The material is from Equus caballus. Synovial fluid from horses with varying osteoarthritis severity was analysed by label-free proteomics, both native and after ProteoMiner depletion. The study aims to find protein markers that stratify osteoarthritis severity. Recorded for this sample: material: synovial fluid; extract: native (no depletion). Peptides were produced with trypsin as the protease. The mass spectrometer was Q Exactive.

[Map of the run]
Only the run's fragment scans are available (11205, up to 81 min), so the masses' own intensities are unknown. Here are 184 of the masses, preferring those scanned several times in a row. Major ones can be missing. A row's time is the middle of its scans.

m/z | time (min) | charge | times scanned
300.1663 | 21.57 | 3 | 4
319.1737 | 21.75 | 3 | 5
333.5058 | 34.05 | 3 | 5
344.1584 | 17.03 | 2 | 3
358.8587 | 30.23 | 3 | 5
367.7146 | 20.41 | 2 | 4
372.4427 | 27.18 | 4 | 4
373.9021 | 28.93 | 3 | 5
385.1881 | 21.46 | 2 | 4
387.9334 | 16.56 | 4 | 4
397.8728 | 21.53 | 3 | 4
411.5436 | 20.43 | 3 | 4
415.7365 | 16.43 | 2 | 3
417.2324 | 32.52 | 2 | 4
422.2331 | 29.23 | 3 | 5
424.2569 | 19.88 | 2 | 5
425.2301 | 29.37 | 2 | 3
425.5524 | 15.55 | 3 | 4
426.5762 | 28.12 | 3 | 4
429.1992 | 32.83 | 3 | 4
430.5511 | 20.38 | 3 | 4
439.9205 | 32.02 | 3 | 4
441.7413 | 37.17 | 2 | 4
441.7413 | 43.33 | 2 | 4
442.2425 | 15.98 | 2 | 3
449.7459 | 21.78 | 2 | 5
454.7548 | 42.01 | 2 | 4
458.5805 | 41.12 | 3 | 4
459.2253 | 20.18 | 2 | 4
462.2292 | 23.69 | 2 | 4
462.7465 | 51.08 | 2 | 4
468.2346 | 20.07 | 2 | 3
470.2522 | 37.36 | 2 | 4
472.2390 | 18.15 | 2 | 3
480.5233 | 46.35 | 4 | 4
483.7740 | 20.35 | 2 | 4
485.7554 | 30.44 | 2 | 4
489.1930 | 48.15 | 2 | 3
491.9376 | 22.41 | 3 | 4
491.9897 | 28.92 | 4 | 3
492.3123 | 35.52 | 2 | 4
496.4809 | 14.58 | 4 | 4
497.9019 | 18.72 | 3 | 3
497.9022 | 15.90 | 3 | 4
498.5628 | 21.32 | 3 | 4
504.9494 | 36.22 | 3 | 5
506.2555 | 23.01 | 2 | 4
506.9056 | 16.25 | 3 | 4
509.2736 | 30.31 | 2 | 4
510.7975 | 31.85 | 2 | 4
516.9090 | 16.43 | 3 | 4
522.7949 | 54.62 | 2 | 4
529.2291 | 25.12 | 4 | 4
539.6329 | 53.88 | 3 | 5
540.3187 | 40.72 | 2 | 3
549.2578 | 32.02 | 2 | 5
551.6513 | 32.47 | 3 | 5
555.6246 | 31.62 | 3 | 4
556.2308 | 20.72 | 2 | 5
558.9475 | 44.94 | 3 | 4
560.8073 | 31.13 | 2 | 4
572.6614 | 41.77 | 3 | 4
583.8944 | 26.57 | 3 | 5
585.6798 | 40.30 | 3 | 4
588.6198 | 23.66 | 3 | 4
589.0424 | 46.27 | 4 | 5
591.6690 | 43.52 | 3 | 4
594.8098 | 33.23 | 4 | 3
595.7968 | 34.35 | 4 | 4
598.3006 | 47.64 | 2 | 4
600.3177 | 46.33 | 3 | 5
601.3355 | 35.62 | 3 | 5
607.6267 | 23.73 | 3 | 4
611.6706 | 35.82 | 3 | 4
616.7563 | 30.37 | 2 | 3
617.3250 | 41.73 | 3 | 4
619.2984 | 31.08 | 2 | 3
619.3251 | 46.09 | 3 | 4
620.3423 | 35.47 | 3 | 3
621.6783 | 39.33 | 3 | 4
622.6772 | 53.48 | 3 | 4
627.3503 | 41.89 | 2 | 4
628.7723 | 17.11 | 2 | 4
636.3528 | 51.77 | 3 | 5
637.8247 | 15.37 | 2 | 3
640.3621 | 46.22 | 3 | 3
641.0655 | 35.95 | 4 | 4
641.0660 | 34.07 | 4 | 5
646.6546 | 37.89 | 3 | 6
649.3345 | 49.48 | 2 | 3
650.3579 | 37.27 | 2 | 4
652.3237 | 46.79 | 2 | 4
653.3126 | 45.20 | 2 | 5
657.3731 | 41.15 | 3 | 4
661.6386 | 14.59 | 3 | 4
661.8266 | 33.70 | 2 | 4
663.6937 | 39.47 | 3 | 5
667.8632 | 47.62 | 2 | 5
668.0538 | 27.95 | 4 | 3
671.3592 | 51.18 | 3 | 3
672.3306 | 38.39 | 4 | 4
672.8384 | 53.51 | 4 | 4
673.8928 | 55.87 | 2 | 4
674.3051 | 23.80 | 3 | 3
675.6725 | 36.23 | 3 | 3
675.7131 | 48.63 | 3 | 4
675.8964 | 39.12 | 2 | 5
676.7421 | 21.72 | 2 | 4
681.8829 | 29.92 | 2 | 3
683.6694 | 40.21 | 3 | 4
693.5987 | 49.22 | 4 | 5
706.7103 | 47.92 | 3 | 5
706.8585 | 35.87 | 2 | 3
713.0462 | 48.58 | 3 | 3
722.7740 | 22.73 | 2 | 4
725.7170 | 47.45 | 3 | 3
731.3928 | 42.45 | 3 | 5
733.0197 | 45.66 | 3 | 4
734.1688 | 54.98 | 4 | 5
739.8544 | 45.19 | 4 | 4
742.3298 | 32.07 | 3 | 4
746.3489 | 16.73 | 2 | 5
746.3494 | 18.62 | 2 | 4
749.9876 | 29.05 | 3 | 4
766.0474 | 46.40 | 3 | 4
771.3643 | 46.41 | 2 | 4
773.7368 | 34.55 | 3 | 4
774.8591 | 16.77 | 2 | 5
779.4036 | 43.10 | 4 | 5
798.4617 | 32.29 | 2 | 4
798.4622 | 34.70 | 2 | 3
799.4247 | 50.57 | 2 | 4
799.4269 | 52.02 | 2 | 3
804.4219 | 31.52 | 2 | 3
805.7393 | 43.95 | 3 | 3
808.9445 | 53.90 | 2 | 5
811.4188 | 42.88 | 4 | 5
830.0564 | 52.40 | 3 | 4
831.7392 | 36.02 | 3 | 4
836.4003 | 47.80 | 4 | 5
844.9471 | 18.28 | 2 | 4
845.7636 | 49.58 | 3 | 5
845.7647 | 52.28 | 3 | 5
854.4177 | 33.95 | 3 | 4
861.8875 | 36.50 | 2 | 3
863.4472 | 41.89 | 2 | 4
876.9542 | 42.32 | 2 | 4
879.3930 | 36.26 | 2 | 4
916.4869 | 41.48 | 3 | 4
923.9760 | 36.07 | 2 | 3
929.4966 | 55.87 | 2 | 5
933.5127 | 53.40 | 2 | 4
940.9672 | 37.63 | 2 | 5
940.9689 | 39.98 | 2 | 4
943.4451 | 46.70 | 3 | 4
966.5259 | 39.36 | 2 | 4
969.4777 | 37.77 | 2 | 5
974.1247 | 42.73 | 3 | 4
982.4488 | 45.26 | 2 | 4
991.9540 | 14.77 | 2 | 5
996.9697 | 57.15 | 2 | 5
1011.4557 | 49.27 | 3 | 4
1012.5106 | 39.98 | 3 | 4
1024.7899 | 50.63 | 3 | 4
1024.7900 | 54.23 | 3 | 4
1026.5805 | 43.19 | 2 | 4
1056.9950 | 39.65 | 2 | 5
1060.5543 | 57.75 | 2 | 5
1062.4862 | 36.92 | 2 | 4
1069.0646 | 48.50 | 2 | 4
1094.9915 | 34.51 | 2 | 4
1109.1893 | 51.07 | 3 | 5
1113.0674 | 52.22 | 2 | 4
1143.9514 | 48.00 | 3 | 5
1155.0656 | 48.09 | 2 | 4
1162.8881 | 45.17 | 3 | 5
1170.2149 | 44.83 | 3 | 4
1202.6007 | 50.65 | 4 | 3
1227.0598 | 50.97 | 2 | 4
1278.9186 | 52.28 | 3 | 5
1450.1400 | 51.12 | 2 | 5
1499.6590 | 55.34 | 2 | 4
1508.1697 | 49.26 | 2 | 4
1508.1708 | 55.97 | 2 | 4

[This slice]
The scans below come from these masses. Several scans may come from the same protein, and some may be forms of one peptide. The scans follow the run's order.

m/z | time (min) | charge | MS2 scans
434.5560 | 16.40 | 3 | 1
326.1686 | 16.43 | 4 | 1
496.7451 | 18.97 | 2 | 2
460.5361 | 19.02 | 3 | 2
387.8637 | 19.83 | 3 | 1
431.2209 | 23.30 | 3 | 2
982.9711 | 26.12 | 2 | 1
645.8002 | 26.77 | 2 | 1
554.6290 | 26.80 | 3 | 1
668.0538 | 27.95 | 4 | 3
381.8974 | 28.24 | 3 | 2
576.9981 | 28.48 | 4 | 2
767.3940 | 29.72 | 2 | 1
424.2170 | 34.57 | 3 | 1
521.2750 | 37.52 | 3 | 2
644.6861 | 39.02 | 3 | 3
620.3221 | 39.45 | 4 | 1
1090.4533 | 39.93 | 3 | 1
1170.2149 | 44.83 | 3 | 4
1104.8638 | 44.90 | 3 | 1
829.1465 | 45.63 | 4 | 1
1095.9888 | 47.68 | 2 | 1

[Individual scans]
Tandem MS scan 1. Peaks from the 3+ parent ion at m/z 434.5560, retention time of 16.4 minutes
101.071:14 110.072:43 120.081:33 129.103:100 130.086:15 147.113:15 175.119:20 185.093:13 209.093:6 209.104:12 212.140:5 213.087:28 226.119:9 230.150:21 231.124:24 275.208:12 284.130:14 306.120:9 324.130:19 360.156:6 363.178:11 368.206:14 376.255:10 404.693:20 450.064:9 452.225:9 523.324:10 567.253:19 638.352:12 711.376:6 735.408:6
Fragment assignments: 110.072 imm H; 120.081 imm F; 129.103 y1-H2O; 130.086 y1-NH3; 147.113 y1; 185.093 internal DP-CO; 209.104 internal HA; 212.140 internal TK-H2O; 213.087 internal DP; 226.119 b2-H2O; 230.150 internal TK; 275.208 y2; 284.130 b5++; 324.130 internal HAD; 360.156 internal PDF; 363.178 b3-H2O; 368.206 y6++; 376.255 y3; 452.225 b4; 523.324 y4; 567.253 b5; 638.352 y5; 735.408 y6
Putative peptide: DKHADPDFTKK, probability 0.99
Protein: Inter-alpha-trypsin inhibitor heavy chain 2 (ITIH2, F7DAF6)

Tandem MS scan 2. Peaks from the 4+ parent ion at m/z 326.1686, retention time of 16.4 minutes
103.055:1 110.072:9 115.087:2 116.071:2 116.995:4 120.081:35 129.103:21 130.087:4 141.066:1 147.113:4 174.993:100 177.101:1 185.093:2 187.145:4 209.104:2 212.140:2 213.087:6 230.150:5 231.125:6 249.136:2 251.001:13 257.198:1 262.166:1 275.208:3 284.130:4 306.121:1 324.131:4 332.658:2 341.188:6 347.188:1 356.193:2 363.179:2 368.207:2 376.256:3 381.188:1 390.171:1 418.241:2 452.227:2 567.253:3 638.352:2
The same neutral mass as scan 1, in a different charge state and at about the same time. Recurring here: that scan's b4, b5, b5++, y1, y2, y3, y5 and y6++.
Fragment assignments: 110.072 imm H; 120.081 imm F; 129.103 y1-H2O; 130.087 y1-NH3; 147.113 y1; 231.125 y8++++; 257.198 y2-H2O; 262.166 y4++; 275.208 y2; 284.130 b5++; 324.131 internal HAD; 332.658 b6++; 363.179 b3-H2O; 368.207 y6++; 376.256 y3; 381.188 b3; 390.171 b7++; 452.227 b4; 567.253 b5; 638.352 y5
Putative peptide: DKHADPDFTKK, probability 0.99
Protein: Inter-alpha-trypsin inhibitor heavy chain 2 (ITIH2, F7DAF6)

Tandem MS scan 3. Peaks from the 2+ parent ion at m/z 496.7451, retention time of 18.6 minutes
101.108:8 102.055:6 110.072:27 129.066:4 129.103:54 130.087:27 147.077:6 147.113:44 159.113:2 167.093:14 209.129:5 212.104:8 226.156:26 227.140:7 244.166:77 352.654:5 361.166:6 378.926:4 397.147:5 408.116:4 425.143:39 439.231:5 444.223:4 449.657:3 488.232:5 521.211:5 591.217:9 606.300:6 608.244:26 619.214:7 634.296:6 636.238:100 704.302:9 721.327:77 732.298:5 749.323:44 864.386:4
Fragment assignments: 101.108 imm K; 110.072 imm H; 129.103 y1-H2O; 130.087 y1-NH3; 147.113 y1; 212.104 internal PN; 226.156 y2-H2O; 227.140 y2-NH3; 244.166 y2; 397.147 a3; 425.143 b3; 439.231 y7++; 488.232 parent-NH3++; 521.211 internal DH[Carbamidomethyl]PN; 608.244 a5; 619.214 b5-NH3; 636.238 b5; 721.327 a6; 732.298 b6-NH3; 749.323 b6
Putative peptide: DDH[Carbamidomethyl]PNLPK, probability 0.45; or [Carbamidomethyl]-DDHPNLPK, probability 0.15; or DD[Carbamidomethyl]HPNLPK, probability 0.10
The peaks do not settle the modification site.
Protein: Albumin (ALB, P35747), if the peptide is right

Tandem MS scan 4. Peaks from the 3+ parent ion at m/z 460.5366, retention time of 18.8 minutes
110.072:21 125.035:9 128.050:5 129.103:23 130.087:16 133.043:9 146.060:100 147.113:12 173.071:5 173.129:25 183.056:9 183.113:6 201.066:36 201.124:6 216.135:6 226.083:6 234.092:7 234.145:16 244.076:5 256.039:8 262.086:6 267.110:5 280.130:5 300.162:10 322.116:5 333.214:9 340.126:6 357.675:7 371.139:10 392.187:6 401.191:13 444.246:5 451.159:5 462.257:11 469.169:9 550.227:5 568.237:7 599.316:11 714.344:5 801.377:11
Fragment assignments: -
Putative peptide: no reliable match

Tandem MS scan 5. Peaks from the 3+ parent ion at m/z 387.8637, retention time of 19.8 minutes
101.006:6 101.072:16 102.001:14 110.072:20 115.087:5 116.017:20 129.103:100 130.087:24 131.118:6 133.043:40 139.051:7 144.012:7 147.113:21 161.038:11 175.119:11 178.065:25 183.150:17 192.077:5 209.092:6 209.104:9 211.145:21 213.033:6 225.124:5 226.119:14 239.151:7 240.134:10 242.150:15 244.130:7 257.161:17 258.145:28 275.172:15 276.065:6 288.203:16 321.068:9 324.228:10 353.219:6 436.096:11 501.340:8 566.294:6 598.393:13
Fragment assignments: 101.072 imm Q; 129.103 y1-H2O; 130.087 y1-NH3; 133.043 a1; 147.113 y1; 257.161 y2-H2O; 258.145 y2-NH3; 275.172 y2; 321.068 b2; 324.228 internal PLL; 436.096 b3; 501.340 y4; 598.393 y5
Putative peptide: C[Carbamidomethyl]C[Carbamidomethyl]DKPLLQK, probability 0.99
Protein: Albumin (ALB, P35747)

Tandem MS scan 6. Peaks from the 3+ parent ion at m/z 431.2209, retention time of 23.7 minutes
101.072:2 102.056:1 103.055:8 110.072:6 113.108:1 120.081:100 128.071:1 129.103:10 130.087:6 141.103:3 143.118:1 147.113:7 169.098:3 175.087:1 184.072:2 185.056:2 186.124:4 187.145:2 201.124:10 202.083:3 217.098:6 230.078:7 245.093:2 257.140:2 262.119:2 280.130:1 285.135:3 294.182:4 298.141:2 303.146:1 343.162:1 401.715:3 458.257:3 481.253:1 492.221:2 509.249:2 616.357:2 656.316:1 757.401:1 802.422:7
Fragment assignments: 102.056 imm E; 110.072 imm H; 120.081 imm F; 129.103 y1-H2O; 130.087 y1-NH3; 147.113 y1; 202.083 internal ND-CO; 230.078 internal ND; 245.093 b2-NH3; 262.119 b2; 294.182 y2; 343.162 internal NDL; 401.715 y6++; 458.257 y7++; 509.249 internal GEKH[Carbamidomethyl]; 616.357 y4; 802.422 y6
Putative peptide: FNDLGEKH[Carbamidomethyl]FK, probability 0.50; or FNDLGEK[Carbamidomethyl]HFK, probability 0.20
The peaks do not settle the modification site.
Protein: Albumin (ALB, P35747), if the peptide is right

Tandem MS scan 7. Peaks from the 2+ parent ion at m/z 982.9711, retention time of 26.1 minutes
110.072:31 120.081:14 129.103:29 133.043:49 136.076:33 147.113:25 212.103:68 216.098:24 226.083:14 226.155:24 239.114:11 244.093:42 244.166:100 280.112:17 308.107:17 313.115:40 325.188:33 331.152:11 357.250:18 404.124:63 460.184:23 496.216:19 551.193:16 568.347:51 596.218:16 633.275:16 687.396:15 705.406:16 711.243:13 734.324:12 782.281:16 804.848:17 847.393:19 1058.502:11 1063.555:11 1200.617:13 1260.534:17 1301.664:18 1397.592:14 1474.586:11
Fragment assignments: 110.072 imm H; 120.081 imm F; 129.103 y1-H2O; 133.043 imm C(cam); 147.113 y1; 212.103 internal PN; 216.098 a2; 226.083 b2-H2O; 226.155 y2-H2O; 239.114 internal TH; 244.093 b2; 244.166 y2; 280.112 internal C[Carbamidomethyl]F-CO; 308.107 internal C[Carbamidomethyl]F; 325.188 internal PNL; 357.250 y3; 404.124 b3; 496.216 internal HKDD; 551.193 b4; 568.347 y5; 705.406 y6; 804.848 b13++; 1063.555 y9; 1200.617 y10; 1260.534 b10; 1301.664 y11; 1397.592 b11
Putative peptide: NEC[Carbamidomethyl]FLTHKDDHPNLPK, probability 0.99
Protein: Albumin (ALB, P35747)

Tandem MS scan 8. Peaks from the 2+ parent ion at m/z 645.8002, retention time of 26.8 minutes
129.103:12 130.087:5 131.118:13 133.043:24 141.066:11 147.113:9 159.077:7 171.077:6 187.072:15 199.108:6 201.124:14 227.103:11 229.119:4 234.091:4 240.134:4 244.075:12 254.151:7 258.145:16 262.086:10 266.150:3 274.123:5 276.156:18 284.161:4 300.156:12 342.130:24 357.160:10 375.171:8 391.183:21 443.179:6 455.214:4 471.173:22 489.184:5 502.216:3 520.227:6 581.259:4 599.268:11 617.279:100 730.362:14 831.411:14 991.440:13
Fragment assignments: 129.103 y1-H2O; 130.087 y1-NH3; 133.043 imm C(cam); 147.113 y1; 159.077 a2; 187.072 b2; 199.108 internal PE-CO; 201.124 internal DI-CO; 227.103 internal PE; 229.119 internal DI; 234.091 internal C[Carbamidomethyl]T-CO; 244.075 internal C[Carbamidomethyl]T-H2O; 258.145 y2-H2O; 262.086 internal C[Carbamidomethyl]T; 274.123 internal IC[Carbamidomethyl]; 276.156 y2; 300.156 b3; 342.130 internal PED; 357.160 internal IC[Carbamidomethyl]T-H2O; 375.171 internal IC[Carbamidomethyl]T; 391.183 y3; 455.214 internal LPED; 471.173 internal PEDE; 502.216 y4-H2O; 520.227 y4; 599.268 y5-H2O; 617.279 y5; 730.362 y6; 831.411 y7; 991.440 y8
Putative peptide: ADIC[Carbamidomethyl]TLPEDEK, probability 0.99
Protein: Albumin (ALB, P35747)

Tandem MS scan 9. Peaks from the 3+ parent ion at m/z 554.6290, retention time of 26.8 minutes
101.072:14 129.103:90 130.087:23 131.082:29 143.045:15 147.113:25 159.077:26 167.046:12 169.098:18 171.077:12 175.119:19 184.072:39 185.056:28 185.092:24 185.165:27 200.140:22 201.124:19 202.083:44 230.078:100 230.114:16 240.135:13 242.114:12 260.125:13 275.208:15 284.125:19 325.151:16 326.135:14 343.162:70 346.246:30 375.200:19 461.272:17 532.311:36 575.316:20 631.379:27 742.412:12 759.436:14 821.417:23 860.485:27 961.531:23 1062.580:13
Fragment assignments: 101.072 imm Q; 129.103 y1-H2O; 130.087 y1-NH3; 131.082 internal SA-CO; 147.113 y1; 159.077 internal SA; 200.140 internal AK; 202.083 a2; 230.078 b2; 230.114 internal TQ; 242.114 internal SAT-H2O; 260.125 internal SAT; 275.208 y2; 325.151 b3-H2O; 326.135 b3-NH3; 343.162 b3; 346.246 y3; 461.272 y4; 532.311 y5; 631.379 y6; 742.412 y7-NH3; 759.436 y7; 860.485 y8; 961.531 y9; 1062.580 y10
Putative peptide: NDLVSATTTQVADAKK, probability 0.99
Protein: Inter-alpha-trypsin inhibitor heavy chain 2 (ITIH2, F7DAF6)

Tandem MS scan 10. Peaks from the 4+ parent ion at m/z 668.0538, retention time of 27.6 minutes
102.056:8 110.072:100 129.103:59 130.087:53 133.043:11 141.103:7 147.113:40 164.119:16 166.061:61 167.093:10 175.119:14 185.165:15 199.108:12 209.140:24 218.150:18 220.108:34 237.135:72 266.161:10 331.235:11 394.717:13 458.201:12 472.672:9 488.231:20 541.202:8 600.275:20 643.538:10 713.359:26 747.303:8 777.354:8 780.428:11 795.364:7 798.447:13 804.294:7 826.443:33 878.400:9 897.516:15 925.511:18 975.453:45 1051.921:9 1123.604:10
Fragment assignments: -
Putative peptide: no reliable match

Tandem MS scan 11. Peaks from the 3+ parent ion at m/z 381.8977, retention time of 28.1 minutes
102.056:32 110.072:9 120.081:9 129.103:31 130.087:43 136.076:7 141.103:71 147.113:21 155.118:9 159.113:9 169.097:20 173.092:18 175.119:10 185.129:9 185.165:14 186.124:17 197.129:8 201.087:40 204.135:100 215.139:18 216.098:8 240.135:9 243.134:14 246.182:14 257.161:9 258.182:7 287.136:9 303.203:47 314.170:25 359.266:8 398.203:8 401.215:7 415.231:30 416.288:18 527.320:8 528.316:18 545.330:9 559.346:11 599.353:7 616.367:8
Fragment assignments: 129.103 y1-H2O; 130.087 y1-NH3; 147.113 y1; 240.135 b2-NH3; 246.182 y2; 257.161 b2; 287.136 internal QSA; 359.266 y3; 398.203 b4-NH3; 415.231 b4; 527.320 y4-H2O; 528.316 b5; 545.330 y4; 599.353 b6; 616.367 y5
Putative peptide: KQSALAE[Carbamidomethyl]LVK, probability 0.55; or KQSALAELVK[Carbamidomethyl], probability 0.15
The peaks do not settle the modification site.
Protein: Albumin (ALB, P35747), if the peptide is right

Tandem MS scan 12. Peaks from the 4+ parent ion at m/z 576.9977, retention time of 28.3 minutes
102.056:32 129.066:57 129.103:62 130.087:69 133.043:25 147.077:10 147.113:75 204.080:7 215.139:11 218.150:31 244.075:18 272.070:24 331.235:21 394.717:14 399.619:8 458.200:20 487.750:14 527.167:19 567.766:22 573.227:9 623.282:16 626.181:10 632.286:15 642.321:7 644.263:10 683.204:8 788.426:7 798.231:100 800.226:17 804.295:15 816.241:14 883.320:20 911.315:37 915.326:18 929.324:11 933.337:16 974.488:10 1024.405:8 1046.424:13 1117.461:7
Fragment assignments: 102.056 a1; 129.103 y1-H2O; 130.087 y1-NH3; 133.043 imm C(cam); 147.113 y1; 218.150 y2; 272.070 b2-H2O; 331.235 y3; 394.717 y7++; 399.619 b6-H2O++; 458.200 internal ADDR; 487.750 y9++; 527.167 internal C[Carbamidomethyl]H[Carbamidomethyl]GD; 567.766 y10++; 623.282 y11-H2O++; 626.181 b4-H2O; 632.286 y11++; 683.204 b5-H2O; 788.426 y7; 798.231 b6-H2O; 816.241 b6; 911.315 b7-H2O; 929.324 b7; 974.488 y9; 1024.405 b8-H2O
Putative peptide: EC[Carbamidomethyl]C[Carbamidomethyl]H[Carbamidomethyl]GDLLEC[Carbamidomethyl]ADDRADLAK, probability 0.50; or [Carbamidomethyl]-EC[Carbamidomethyl]C[Carbamidomethyl]HGDLLEC[Carbamidomethyl]ADDRADLAK, probability 0.15
The peaks do not settle the modification site.
Protein: Albumin (ALB, P35747), if the peptide is right

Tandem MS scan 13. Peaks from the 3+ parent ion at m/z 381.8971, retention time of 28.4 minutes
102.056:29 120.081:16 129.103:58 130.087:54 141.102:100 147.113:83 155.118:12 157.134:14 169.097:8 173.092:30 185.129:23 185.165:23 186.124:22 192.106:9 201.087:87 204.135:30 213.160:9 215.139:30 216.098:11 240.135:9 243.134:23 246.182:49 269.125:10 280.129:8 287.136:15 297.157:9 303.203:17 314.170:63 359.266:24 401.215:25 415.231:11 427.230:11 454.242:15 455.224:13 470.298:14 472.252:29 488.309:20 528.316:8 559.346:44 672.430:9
Fragment assignments: 102.056 imm E; 129.103 y1-H2O; 130.087 y1-NH3; 147.113 y1; 186.124 b1; 192.106 b3-H2O++; 246.182 y2; 269.125 internal QSA-H2O; 287.136 internal QSA; 297.157 b2-NH3; 314.170 internal LAE; 359.266 y3; 401.215 b3; 454.242 b4-H2O; 455.224 b4-NH3; 470.298 y4-H2O; 472.252 b4; 488.309 y4; 559.346 y5; 672.430 y6
Putative peptide: [Carbamidomethyl]-KQSALAELVK, probability 0.90
Protein: Albumin (ALB, P35747)

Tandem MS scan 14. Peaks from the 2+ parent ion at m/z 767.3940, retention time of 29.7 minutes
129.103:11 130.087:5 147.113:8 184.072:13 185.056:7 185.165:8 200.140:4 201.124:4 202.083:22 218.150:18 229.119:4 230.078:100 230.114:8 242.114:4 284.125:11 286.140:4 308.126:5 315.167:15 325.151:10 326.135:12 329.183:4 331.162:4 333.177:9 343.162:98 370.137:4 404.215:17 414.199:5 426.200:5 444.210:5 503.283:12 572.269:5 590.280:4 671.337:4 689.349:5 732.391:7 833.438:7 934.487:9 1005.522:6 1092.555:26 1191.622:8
Relative to scan 9, the neutral mass is about 128.09 Da lighter. Recurring here: that scan's b2, b3 and y1. Moved by the same mass: scan 9's y3 to 218.150 (y2 here), y4 to 333.177 (y3 here), y5 to 404.215 (y4 here), y6 to 503.283 (y5 here), y8 to 732.391 (y7 here).
Fragment assignments: 129.103 y1-H2O; 130.087 y1-NH3; 147.113 y1; 200.140 y2-H2O; 201.124 y2-NH3; 202.083 a2; 218.150 y2; 229.119 internal DL; 230.078 b2; 230.114 internal TQ; 286.140 internal VAD; 315.167 a3; 325.151 b3-H2O; 326.135 b3-NH3; 329.183 internal TQV; 331.162 internal TTQ; 333.177 y3; 343.162 b3; 404.215 y4; 414.199 internal QVAD; 503.283 y5; 732.391 y7; 833.438 y8; 934.487 y9; 1005.522 y10; 1092.555 y11; 1191.622 y12
Putative peptide: NDLVSATTTQVADAK, probability 0.99
Protein: Inter-alpha-trypsin inhibitor heavy chain 2 (ITIH2, F7DAF6)

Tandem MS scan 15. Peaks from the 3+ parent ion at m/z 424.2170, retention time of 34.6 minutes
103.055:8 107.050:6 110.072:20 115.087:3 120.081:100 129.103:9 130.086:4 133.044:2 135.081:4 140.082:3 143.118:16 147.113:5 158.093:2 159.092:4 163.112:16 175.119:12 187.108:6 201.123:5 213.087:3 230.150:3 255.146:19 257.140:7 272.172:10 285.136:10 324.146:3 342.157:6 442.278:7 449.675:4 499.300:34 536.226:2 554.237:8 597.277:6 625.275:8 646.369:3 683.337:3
Fragment assignments: 110.072 imm H; 120.081 imm F; 158.093 y1-NH3; 175.119 y1; 213.087 internal PD; 255.146 y2-NH3; 257.140 a2; 272.172 y2; 285.136 b2; 324.146 b3-H2O; 342.157 b3; 442.278 y4; 499.300 y5; 536.226 b5-H2O; 554.237 b5; 597.277 a6; 625.275 b6; 646.369 y6
Putative peptide: HFGPDAFGGLPR, probability 0.99
Protein: Carboxypeptidase N subunit 2 (CPN2, A0A9L0SFU2)

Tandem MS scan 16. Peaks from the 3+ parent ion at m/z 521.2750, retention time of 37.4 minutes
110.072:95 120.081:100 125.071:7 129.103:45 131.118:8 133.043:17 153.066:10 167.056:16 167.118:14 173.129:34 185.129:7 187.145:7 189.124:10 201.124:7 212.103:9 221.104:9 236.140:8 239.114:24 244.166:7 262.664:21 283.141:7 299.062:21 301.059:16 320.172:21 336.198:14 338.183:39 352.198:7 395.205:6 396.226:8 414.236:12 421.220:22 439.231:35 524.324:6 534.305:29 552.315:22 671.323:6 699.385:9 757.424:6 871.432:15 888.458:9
Fragment assignments: 110.072 imm H; 120.081 imm F; 133.043 imm C(cam); 173.129 a2; 189.124 y2; 201.124 b2; 221.104 internal HT-H2O; 239.114 internal HT; 320.172 b3-H2O; 338.183 b3; 352.198 internal LHT; 414.236 internal GDKL; 421.220 b4-H2O; 439.231 b4; 524.324 a5; 534.305 b5-H2O; 552.315 b5; 699.385 b6; 871.432 b8
Putative peptide: SLHTLFGDKLC[Carbamidomethyl]TVA, probability 0.99
Protein: Albumin (ALB, P35747)

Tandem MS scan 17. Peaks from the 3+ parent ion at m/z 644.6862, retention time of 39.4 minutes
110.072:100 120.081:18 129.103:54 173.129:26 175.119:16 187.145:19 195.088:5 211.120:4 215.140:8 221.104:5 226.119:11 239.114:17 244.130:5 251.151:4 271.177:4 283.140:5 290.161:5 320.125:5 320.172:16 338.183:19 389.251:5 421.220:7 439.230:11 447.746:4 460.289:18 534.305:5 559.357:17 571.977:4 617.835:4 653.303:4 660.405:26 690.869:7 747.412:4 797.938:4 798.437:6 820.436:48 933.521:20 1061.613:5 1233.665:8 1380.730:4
Compared with scan 16, this peptide measures about 370.23 Da heavier. Shared peaks include scan 16's b3 and b4. Moved by the same mass: scan 16's y2 to 559.357 (y5 here).
Fragment assignments: 110.072 imm H; 120.081 imm F; 173.129 a2; 175.119 y1; 187.145 internal TL-CO; 211.120 internal HT-CO; 215.140 internal TL; 221.104 internal HT-H2O; 239.114 internal HT; 244.130 internal DK; 251.151 internal LH; 271.177 y2-NH3; 320.125 internal FGD; 320.172 b3-H2O; 338.183 b3; 389.251 y3; 421.220 b4-H2O; 439.230 b4; 460.289 y4; 534.305 b5-H2O; 559.357 y5; 660.405 y6; 690.869 y12++; 747.412 y13++; 797.938 y14++; 798.437 y14++ iso1; 820.436 y7; 933.521 y8; 1061.613 y9; 1233.665 y11; 1380.730 y12
Putative peptide: SLHTLFGDKLC[Carbamidomethyl]TVATLR, probability 0.99
Protein: Albumin (ALB, P35747)

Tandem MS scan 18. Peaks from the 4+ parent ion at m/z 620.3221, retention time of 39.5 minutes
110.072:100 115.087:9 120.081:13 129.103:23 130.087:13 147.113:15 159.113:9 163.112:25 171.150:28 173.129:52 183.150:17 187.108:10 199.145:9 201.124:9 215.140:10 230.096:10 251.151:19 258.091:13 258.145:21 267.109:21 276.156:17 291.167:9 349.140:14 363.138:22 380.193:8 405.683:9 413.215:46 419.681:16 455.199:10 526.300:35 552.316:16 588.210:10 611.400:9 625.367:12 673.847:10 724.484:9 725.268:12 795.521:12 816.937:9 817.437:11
Fragment assignments: 110.072 imm H; 129.103 y1-H2O; 130.087 y1-NH3; 147.113 y1; 183.150 a2; 230.096 internal PC[Carbamidomethyl]-CO; 251.151 internal HL; 258.091 internal PC[Carbamidomethyl]; 258.145 y2-H2O; 267.109 internal HE; 276.156 y2; 380.193 internal LHE; 413.215 y3; 419.681 b7++; 526.300 y4; 588.210 internal PC[Carbamidomethyl]SEN; 625.367 y5; 725.268 internal PC[Carbamidomethyl]SENH
Putative peptide: LPC[Carbamidomethyl]SENHLALALNRLC[Trioxidation]VLHEK, probability 0.35
Protein: Albumin (ALB, P35747), if the peptide is right

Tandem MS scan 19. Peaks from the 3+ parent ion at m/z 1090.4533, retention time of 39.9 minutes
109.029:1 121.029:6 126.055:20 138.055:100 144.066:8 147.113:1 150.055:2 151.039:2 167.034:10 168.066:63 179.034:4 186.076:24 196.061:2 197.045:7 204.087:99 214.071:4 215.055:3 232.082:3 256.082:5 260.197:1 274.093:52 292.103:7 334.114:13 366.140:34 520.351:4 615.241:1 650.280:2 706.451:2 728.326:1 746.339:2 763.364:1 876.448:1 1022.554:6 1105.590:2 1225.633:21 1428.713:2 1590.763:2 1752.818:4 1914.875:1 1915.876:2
Fragment assignments: 138.055 HexNAc fragment; 144.066 HexNAc fragment; 147.113 y1; 168.066 HexNAc-2H2O; 186.076 HexNAc-H2O; 204.087 HexNAc; 260.197 y2; 274.093 NeuAc-H2O; 292.103 NeuAc; 366.140 HexHexNAc; 520.351 y4; 650.280 b6; 706.451 y6; 746.339 b7-NH3; 763.364 b7; 876.448 b8; 1022.554 Y0; 1225.633 Y1; 1428.713 Y2; 1590.763 Y3; 1752.818 Y4; 1914.875 Y5; 1915.876 Y5 iso1
Putative peptide: SN[Glycan:HexNAc5Hex4NeuAc2]DSVFLIK with an M+1 precursor, probability 0.90
Protein: Hemopexin (HPX, F6X1I8)

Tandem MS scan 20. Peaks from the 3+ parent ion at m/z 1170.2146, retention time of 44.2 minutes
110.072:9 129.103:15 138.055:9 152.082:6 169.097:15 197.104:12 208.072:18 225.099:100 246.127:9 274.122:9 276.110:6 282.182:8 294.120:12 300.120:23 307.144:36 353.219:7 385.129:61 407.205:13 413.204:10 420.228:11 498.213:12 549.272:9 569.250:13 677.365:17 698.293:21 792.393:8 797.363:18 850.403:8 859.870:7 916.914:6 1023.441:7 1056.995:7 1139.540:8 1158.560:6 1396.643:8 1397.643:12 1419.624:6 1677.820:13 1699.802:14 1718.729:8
Fragment assignments: 110.072 imm H; 129.103 y1-H2O; 169.097 internal PA; 197.104 a2; 225.099 b2; 246.127 internal C[Carbamidomethyl]I-CO; 274.122 internal C[Carbamidomethyl]I; 282.182 internal LPA; 300.120 internal PSD; 307.144 y2; 353.219 internal PALA; 385.129 b3; 413.204 internal DLPS; 420.228 y3; 498.213 b4; 549.272 y4; 569.250 b5; 677.365 y5; 698.293 b6; 792.393 y6; 797.363 b7; 859.870 b15++; 1056.995 b19++; 1139.540 y9; 1396.643 y12; 1397.643 y12 iso1; 1419.624 b12; 1677.820 y15; 1718.729 b15
Putative peptide: SHC[Carbamidomethyl]IAEVKEDDLPSDLPALAADFAEDKEIC[Carbamidomethyl]K with a sodium ion in place of a proton (+21.982 Da) (unlocalised), probability 0.90
Protein: Albumin (ALB, P35747)

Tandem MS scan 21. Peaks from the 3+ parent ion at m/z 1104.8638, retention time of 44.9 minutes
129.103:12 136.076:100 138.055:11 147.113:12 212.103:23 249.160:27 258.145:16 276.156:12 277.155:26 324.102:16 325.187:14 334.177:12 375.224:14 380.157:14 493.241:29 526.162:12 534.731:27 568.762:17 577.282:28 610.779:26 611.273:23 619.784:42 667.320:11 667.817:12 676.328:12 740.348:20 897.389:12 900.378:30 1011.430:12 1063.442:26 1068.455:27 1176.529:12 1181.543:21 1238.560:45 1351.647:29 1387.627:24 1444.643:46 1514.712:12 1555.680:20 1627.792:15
Fragment assignments: 129.103 y1-H2O; 136.076 imm Y; 147.113 y1; 212.103 internal PN; 249.160 internal LY-CO; 258.145 b3; 276.156 y2; 277.155 internal LY; 324.102 internal YC[Carbamidomethyl]; 325.187 internal PNL; 334.177 internal GLY; 375.224 y3; 526.162 internal C[Carbamidomethyl]YSD; 534.731 b11++; 577.282 y5; 610.779 b13-H2O++; 611.273 b13-NH3++; 619.784 b13++; 667.320 b14-H2O++; 667.817 b14-NH3++; 676.328 b14++; 740.348 y6; 897.389 b9; 900.378 y7; 1011.430 b10; 1063.442 y8; 1068.455 b11; 1176.529 y9; 1181.543 b12; 1238.560 b13; 1351.647 b14; 1387.627 y11; 1444.643 y12; 1514.712 b15; 1555.680 y13-NH3; 1627.792 b16
Putative peptide: SLGPHSC[Carbamidomethyl]SANGLGLYLIQGPNLYC[Carbamidomethyl]YSDVEK, probability 0.99
Protein: Hemopexin (HPX, F6X1I8)

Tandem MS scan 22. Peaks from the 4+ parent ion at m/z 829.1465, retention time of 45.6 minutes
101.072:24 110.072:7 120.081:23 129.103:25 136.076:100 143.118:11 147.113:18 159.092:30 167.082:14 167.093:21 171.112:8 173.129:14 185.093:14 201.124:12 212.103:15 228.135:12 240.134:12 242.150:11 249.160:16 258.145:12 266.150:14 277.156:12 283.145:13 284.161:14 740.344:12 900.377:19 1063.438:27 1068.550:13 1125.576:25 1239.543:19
Compared with scan 21, this peptide measures about 0.99 Da heavier. Recurring here: that scan's b3, y1, y6, y7 and y8. Shifted by that mass: that scan's b13 to 1239.543.
Fragment assignments: 101.072 imm Q; 110.072 imm H; 129.103 y1-H2O; 136.076 imm Y; 143.118 internal LG-CO; 147.113 y1; 171.112 internal LG; 173.129 a2; 201.124 b2; 212.103 internal PN; 228.135 internal NL; 240.134 b3-H2O; 242.150 internal IQ; 249.160 internal LY-CO; 258.145 b3; 277.156 internal LY; 740.344 y6; 900.377 y7; 1063.438 y8; 1239.543 b13
Putative peptide: SLGPHSC[Carbamidomethyl]SAN[Deamidated]GLGLYLIQGPNLYC[Carbamidomethyl]YSDVEK, probability 0.60
Protein: Hemopexin (HPX, F6X1I8), if the peptide is right

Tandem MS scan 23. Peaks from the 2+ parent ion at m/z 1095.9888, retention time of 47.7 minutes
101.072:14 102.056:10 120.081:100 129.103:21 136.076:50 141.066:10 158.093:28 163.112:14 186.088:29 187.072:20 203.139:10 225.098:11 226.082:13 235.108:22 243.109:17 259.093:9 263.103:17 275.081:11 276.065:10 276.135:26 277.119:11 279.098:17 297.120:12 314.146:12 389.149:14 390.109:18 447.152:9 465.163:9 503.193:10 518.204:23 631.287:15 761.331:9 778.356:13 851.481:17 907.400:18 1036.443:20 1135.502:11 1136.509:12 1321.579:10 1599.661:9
Fragment assignments: 101.072 imm Q; 102.056 imm E; 120.081 imm F; 136.076 imm Y; 158.093 internal NA-CO; 186.088 internal NA; 187.072 internal GE; 203.139 y2; 235.108 internal DF-CO; 243.109 internal QN; 259.093 internal EE; 263.103 internal DF; 275.081 internal NC[Carbamidomethyl]; 276.065 internal C[Carbamidomethyl]D; 276.135 internal FQ; 277.119 internal FE; 279.098 internal YD; 314.146 internal QNA; 389.149 internal C[Carbamidomethyl]DL; 390.109 internal NC[Carbamidomethyl]D; 465.163 internal GEYD; 503.193 internal NC[Carbamidomethyl]DL; 518.204 b4; 631.287 b5; 761.331 b6-NH3; 778.356 b6; 907.400 b7; 1036.443 b8; 1135.502 b9; 1136.509 b9 iso1; 1321.579 b11; 1599.661 b13
Putative peptide: KNC[Carbamidomethyl]DLFEEVGEYDFQNAL, probability 0.99
Protein: Albumin (ALB, P35747)

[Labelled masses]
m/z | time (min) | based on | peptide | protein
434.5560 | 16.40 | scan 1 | DKHADPDFTKK | ITIH2
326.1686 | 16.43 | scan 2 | DKHADPDFTKK | ITIH2
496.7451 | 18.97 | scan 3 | DDH[Carbamidomethyl]PNLPK (only a guess) | ALB, if the peptide is right
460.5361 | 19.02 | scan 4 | unknown | -
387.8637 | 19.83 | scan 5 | C[Carbamidomethyl]C[Carbamidomethyl]DKPLLQK | ALB
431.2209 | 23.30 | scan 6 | FNDLGEKH[Carbamidomethyl]FK (uncertain) | ALB, if the peptide is right
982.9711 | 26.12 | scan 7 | NEC[Carbamidomethyl]FLTHKDDHPNLPK | ALB
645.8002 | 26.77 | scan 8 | ADIC[Carbamidomethyl]TLPEDEK | ALB
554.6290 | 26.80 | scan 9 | NDLVSATTTQVADAKK | ITIH2
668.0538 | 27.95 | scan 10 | unknown | -
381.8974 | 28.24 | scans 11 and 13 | [Carbamidomethyl]-KQSALAELVK | ALB
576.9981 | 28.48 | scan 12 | EC[Carbamidomethyl]C[Carbamidomethyl]H[Carbamidomethyl]GDLLEC[Carbamidomethyl]ADDRADLAK (uncertain) | ALB, if the peptide is right
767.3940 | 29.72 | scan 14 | NDLVSATTTQVADAK | ITIH2
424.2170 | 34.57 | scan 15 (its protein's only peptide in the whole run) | HFGPDAFGGLPR | CPN2 (rests on one peptide)
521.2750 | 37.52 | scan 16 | SLHTLFGDKLC[Carbamidomethyl]TVA | ALB
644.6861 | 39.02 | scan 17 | SLHTLFGDKLC[Carbamidomethyl]TVATLR | ALB
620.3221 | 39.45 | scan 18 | LPC[Carbamidomethyl]SENHLALALNRLC[Trioxidation]VLHEK (only a guess) | ALB, if the peptide is right
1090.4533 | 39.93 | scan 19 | SN[Glycan:HexNAc5Hex4NeuAc2]DSVFLIK with an M+1 precursor | HPX
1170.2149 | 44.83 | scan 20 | SHC[Carbamidomethyl]IAEVKEDDLPSDLPALAADFAEDKEIC[Carbamidomethyl]K with a sodium ion in place of a proton (+21.982 Da); the site is not settled | ALB
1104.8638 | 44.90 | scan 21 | SLGPHSC[Carbamidomethyl]SANGLGLYLIQGPNLYC[Carbamidomethyl]YSDVEK | HPX
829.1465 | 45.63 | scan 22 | SLGPHSC[Carbamidomethyl]SAN[Deamidated]GLGLYLIQGPNLYC[Carbamidomethyl]YSDVEK (uncertain) | HPX, if the peptide is right
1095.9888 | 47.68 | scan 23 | KNC[Carbamidomethyl]DLFEEVGEYDFQNAL | ALB

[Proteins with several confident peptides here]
- Scans 1, 2, 9 and 14: 3 peptides of Inter-alpha-trypsin inhibitor heavy chain 2 (ITIH2, F7DAF6). These scans cover residues 360-375 and 572-582 of its 946 residues.
- Scans 5, 7, 8, 13, 16, 17, 20 and 23: 8 peptides of Albumin (ALB, P35747). These scans cover residues 89-105, 123-138, 301-340, 413-430, 534-544 and 548-557 of its 607 residues. Scans 3, 6, 11, 12 and 18 may belong here too.
- Scans 19 and 21: 2 peptides of Hemopexin (HPX, F6X1I8). These scans cover residues 106-114 and 412-441 of its 462 residues. Scan 22 may belong here too.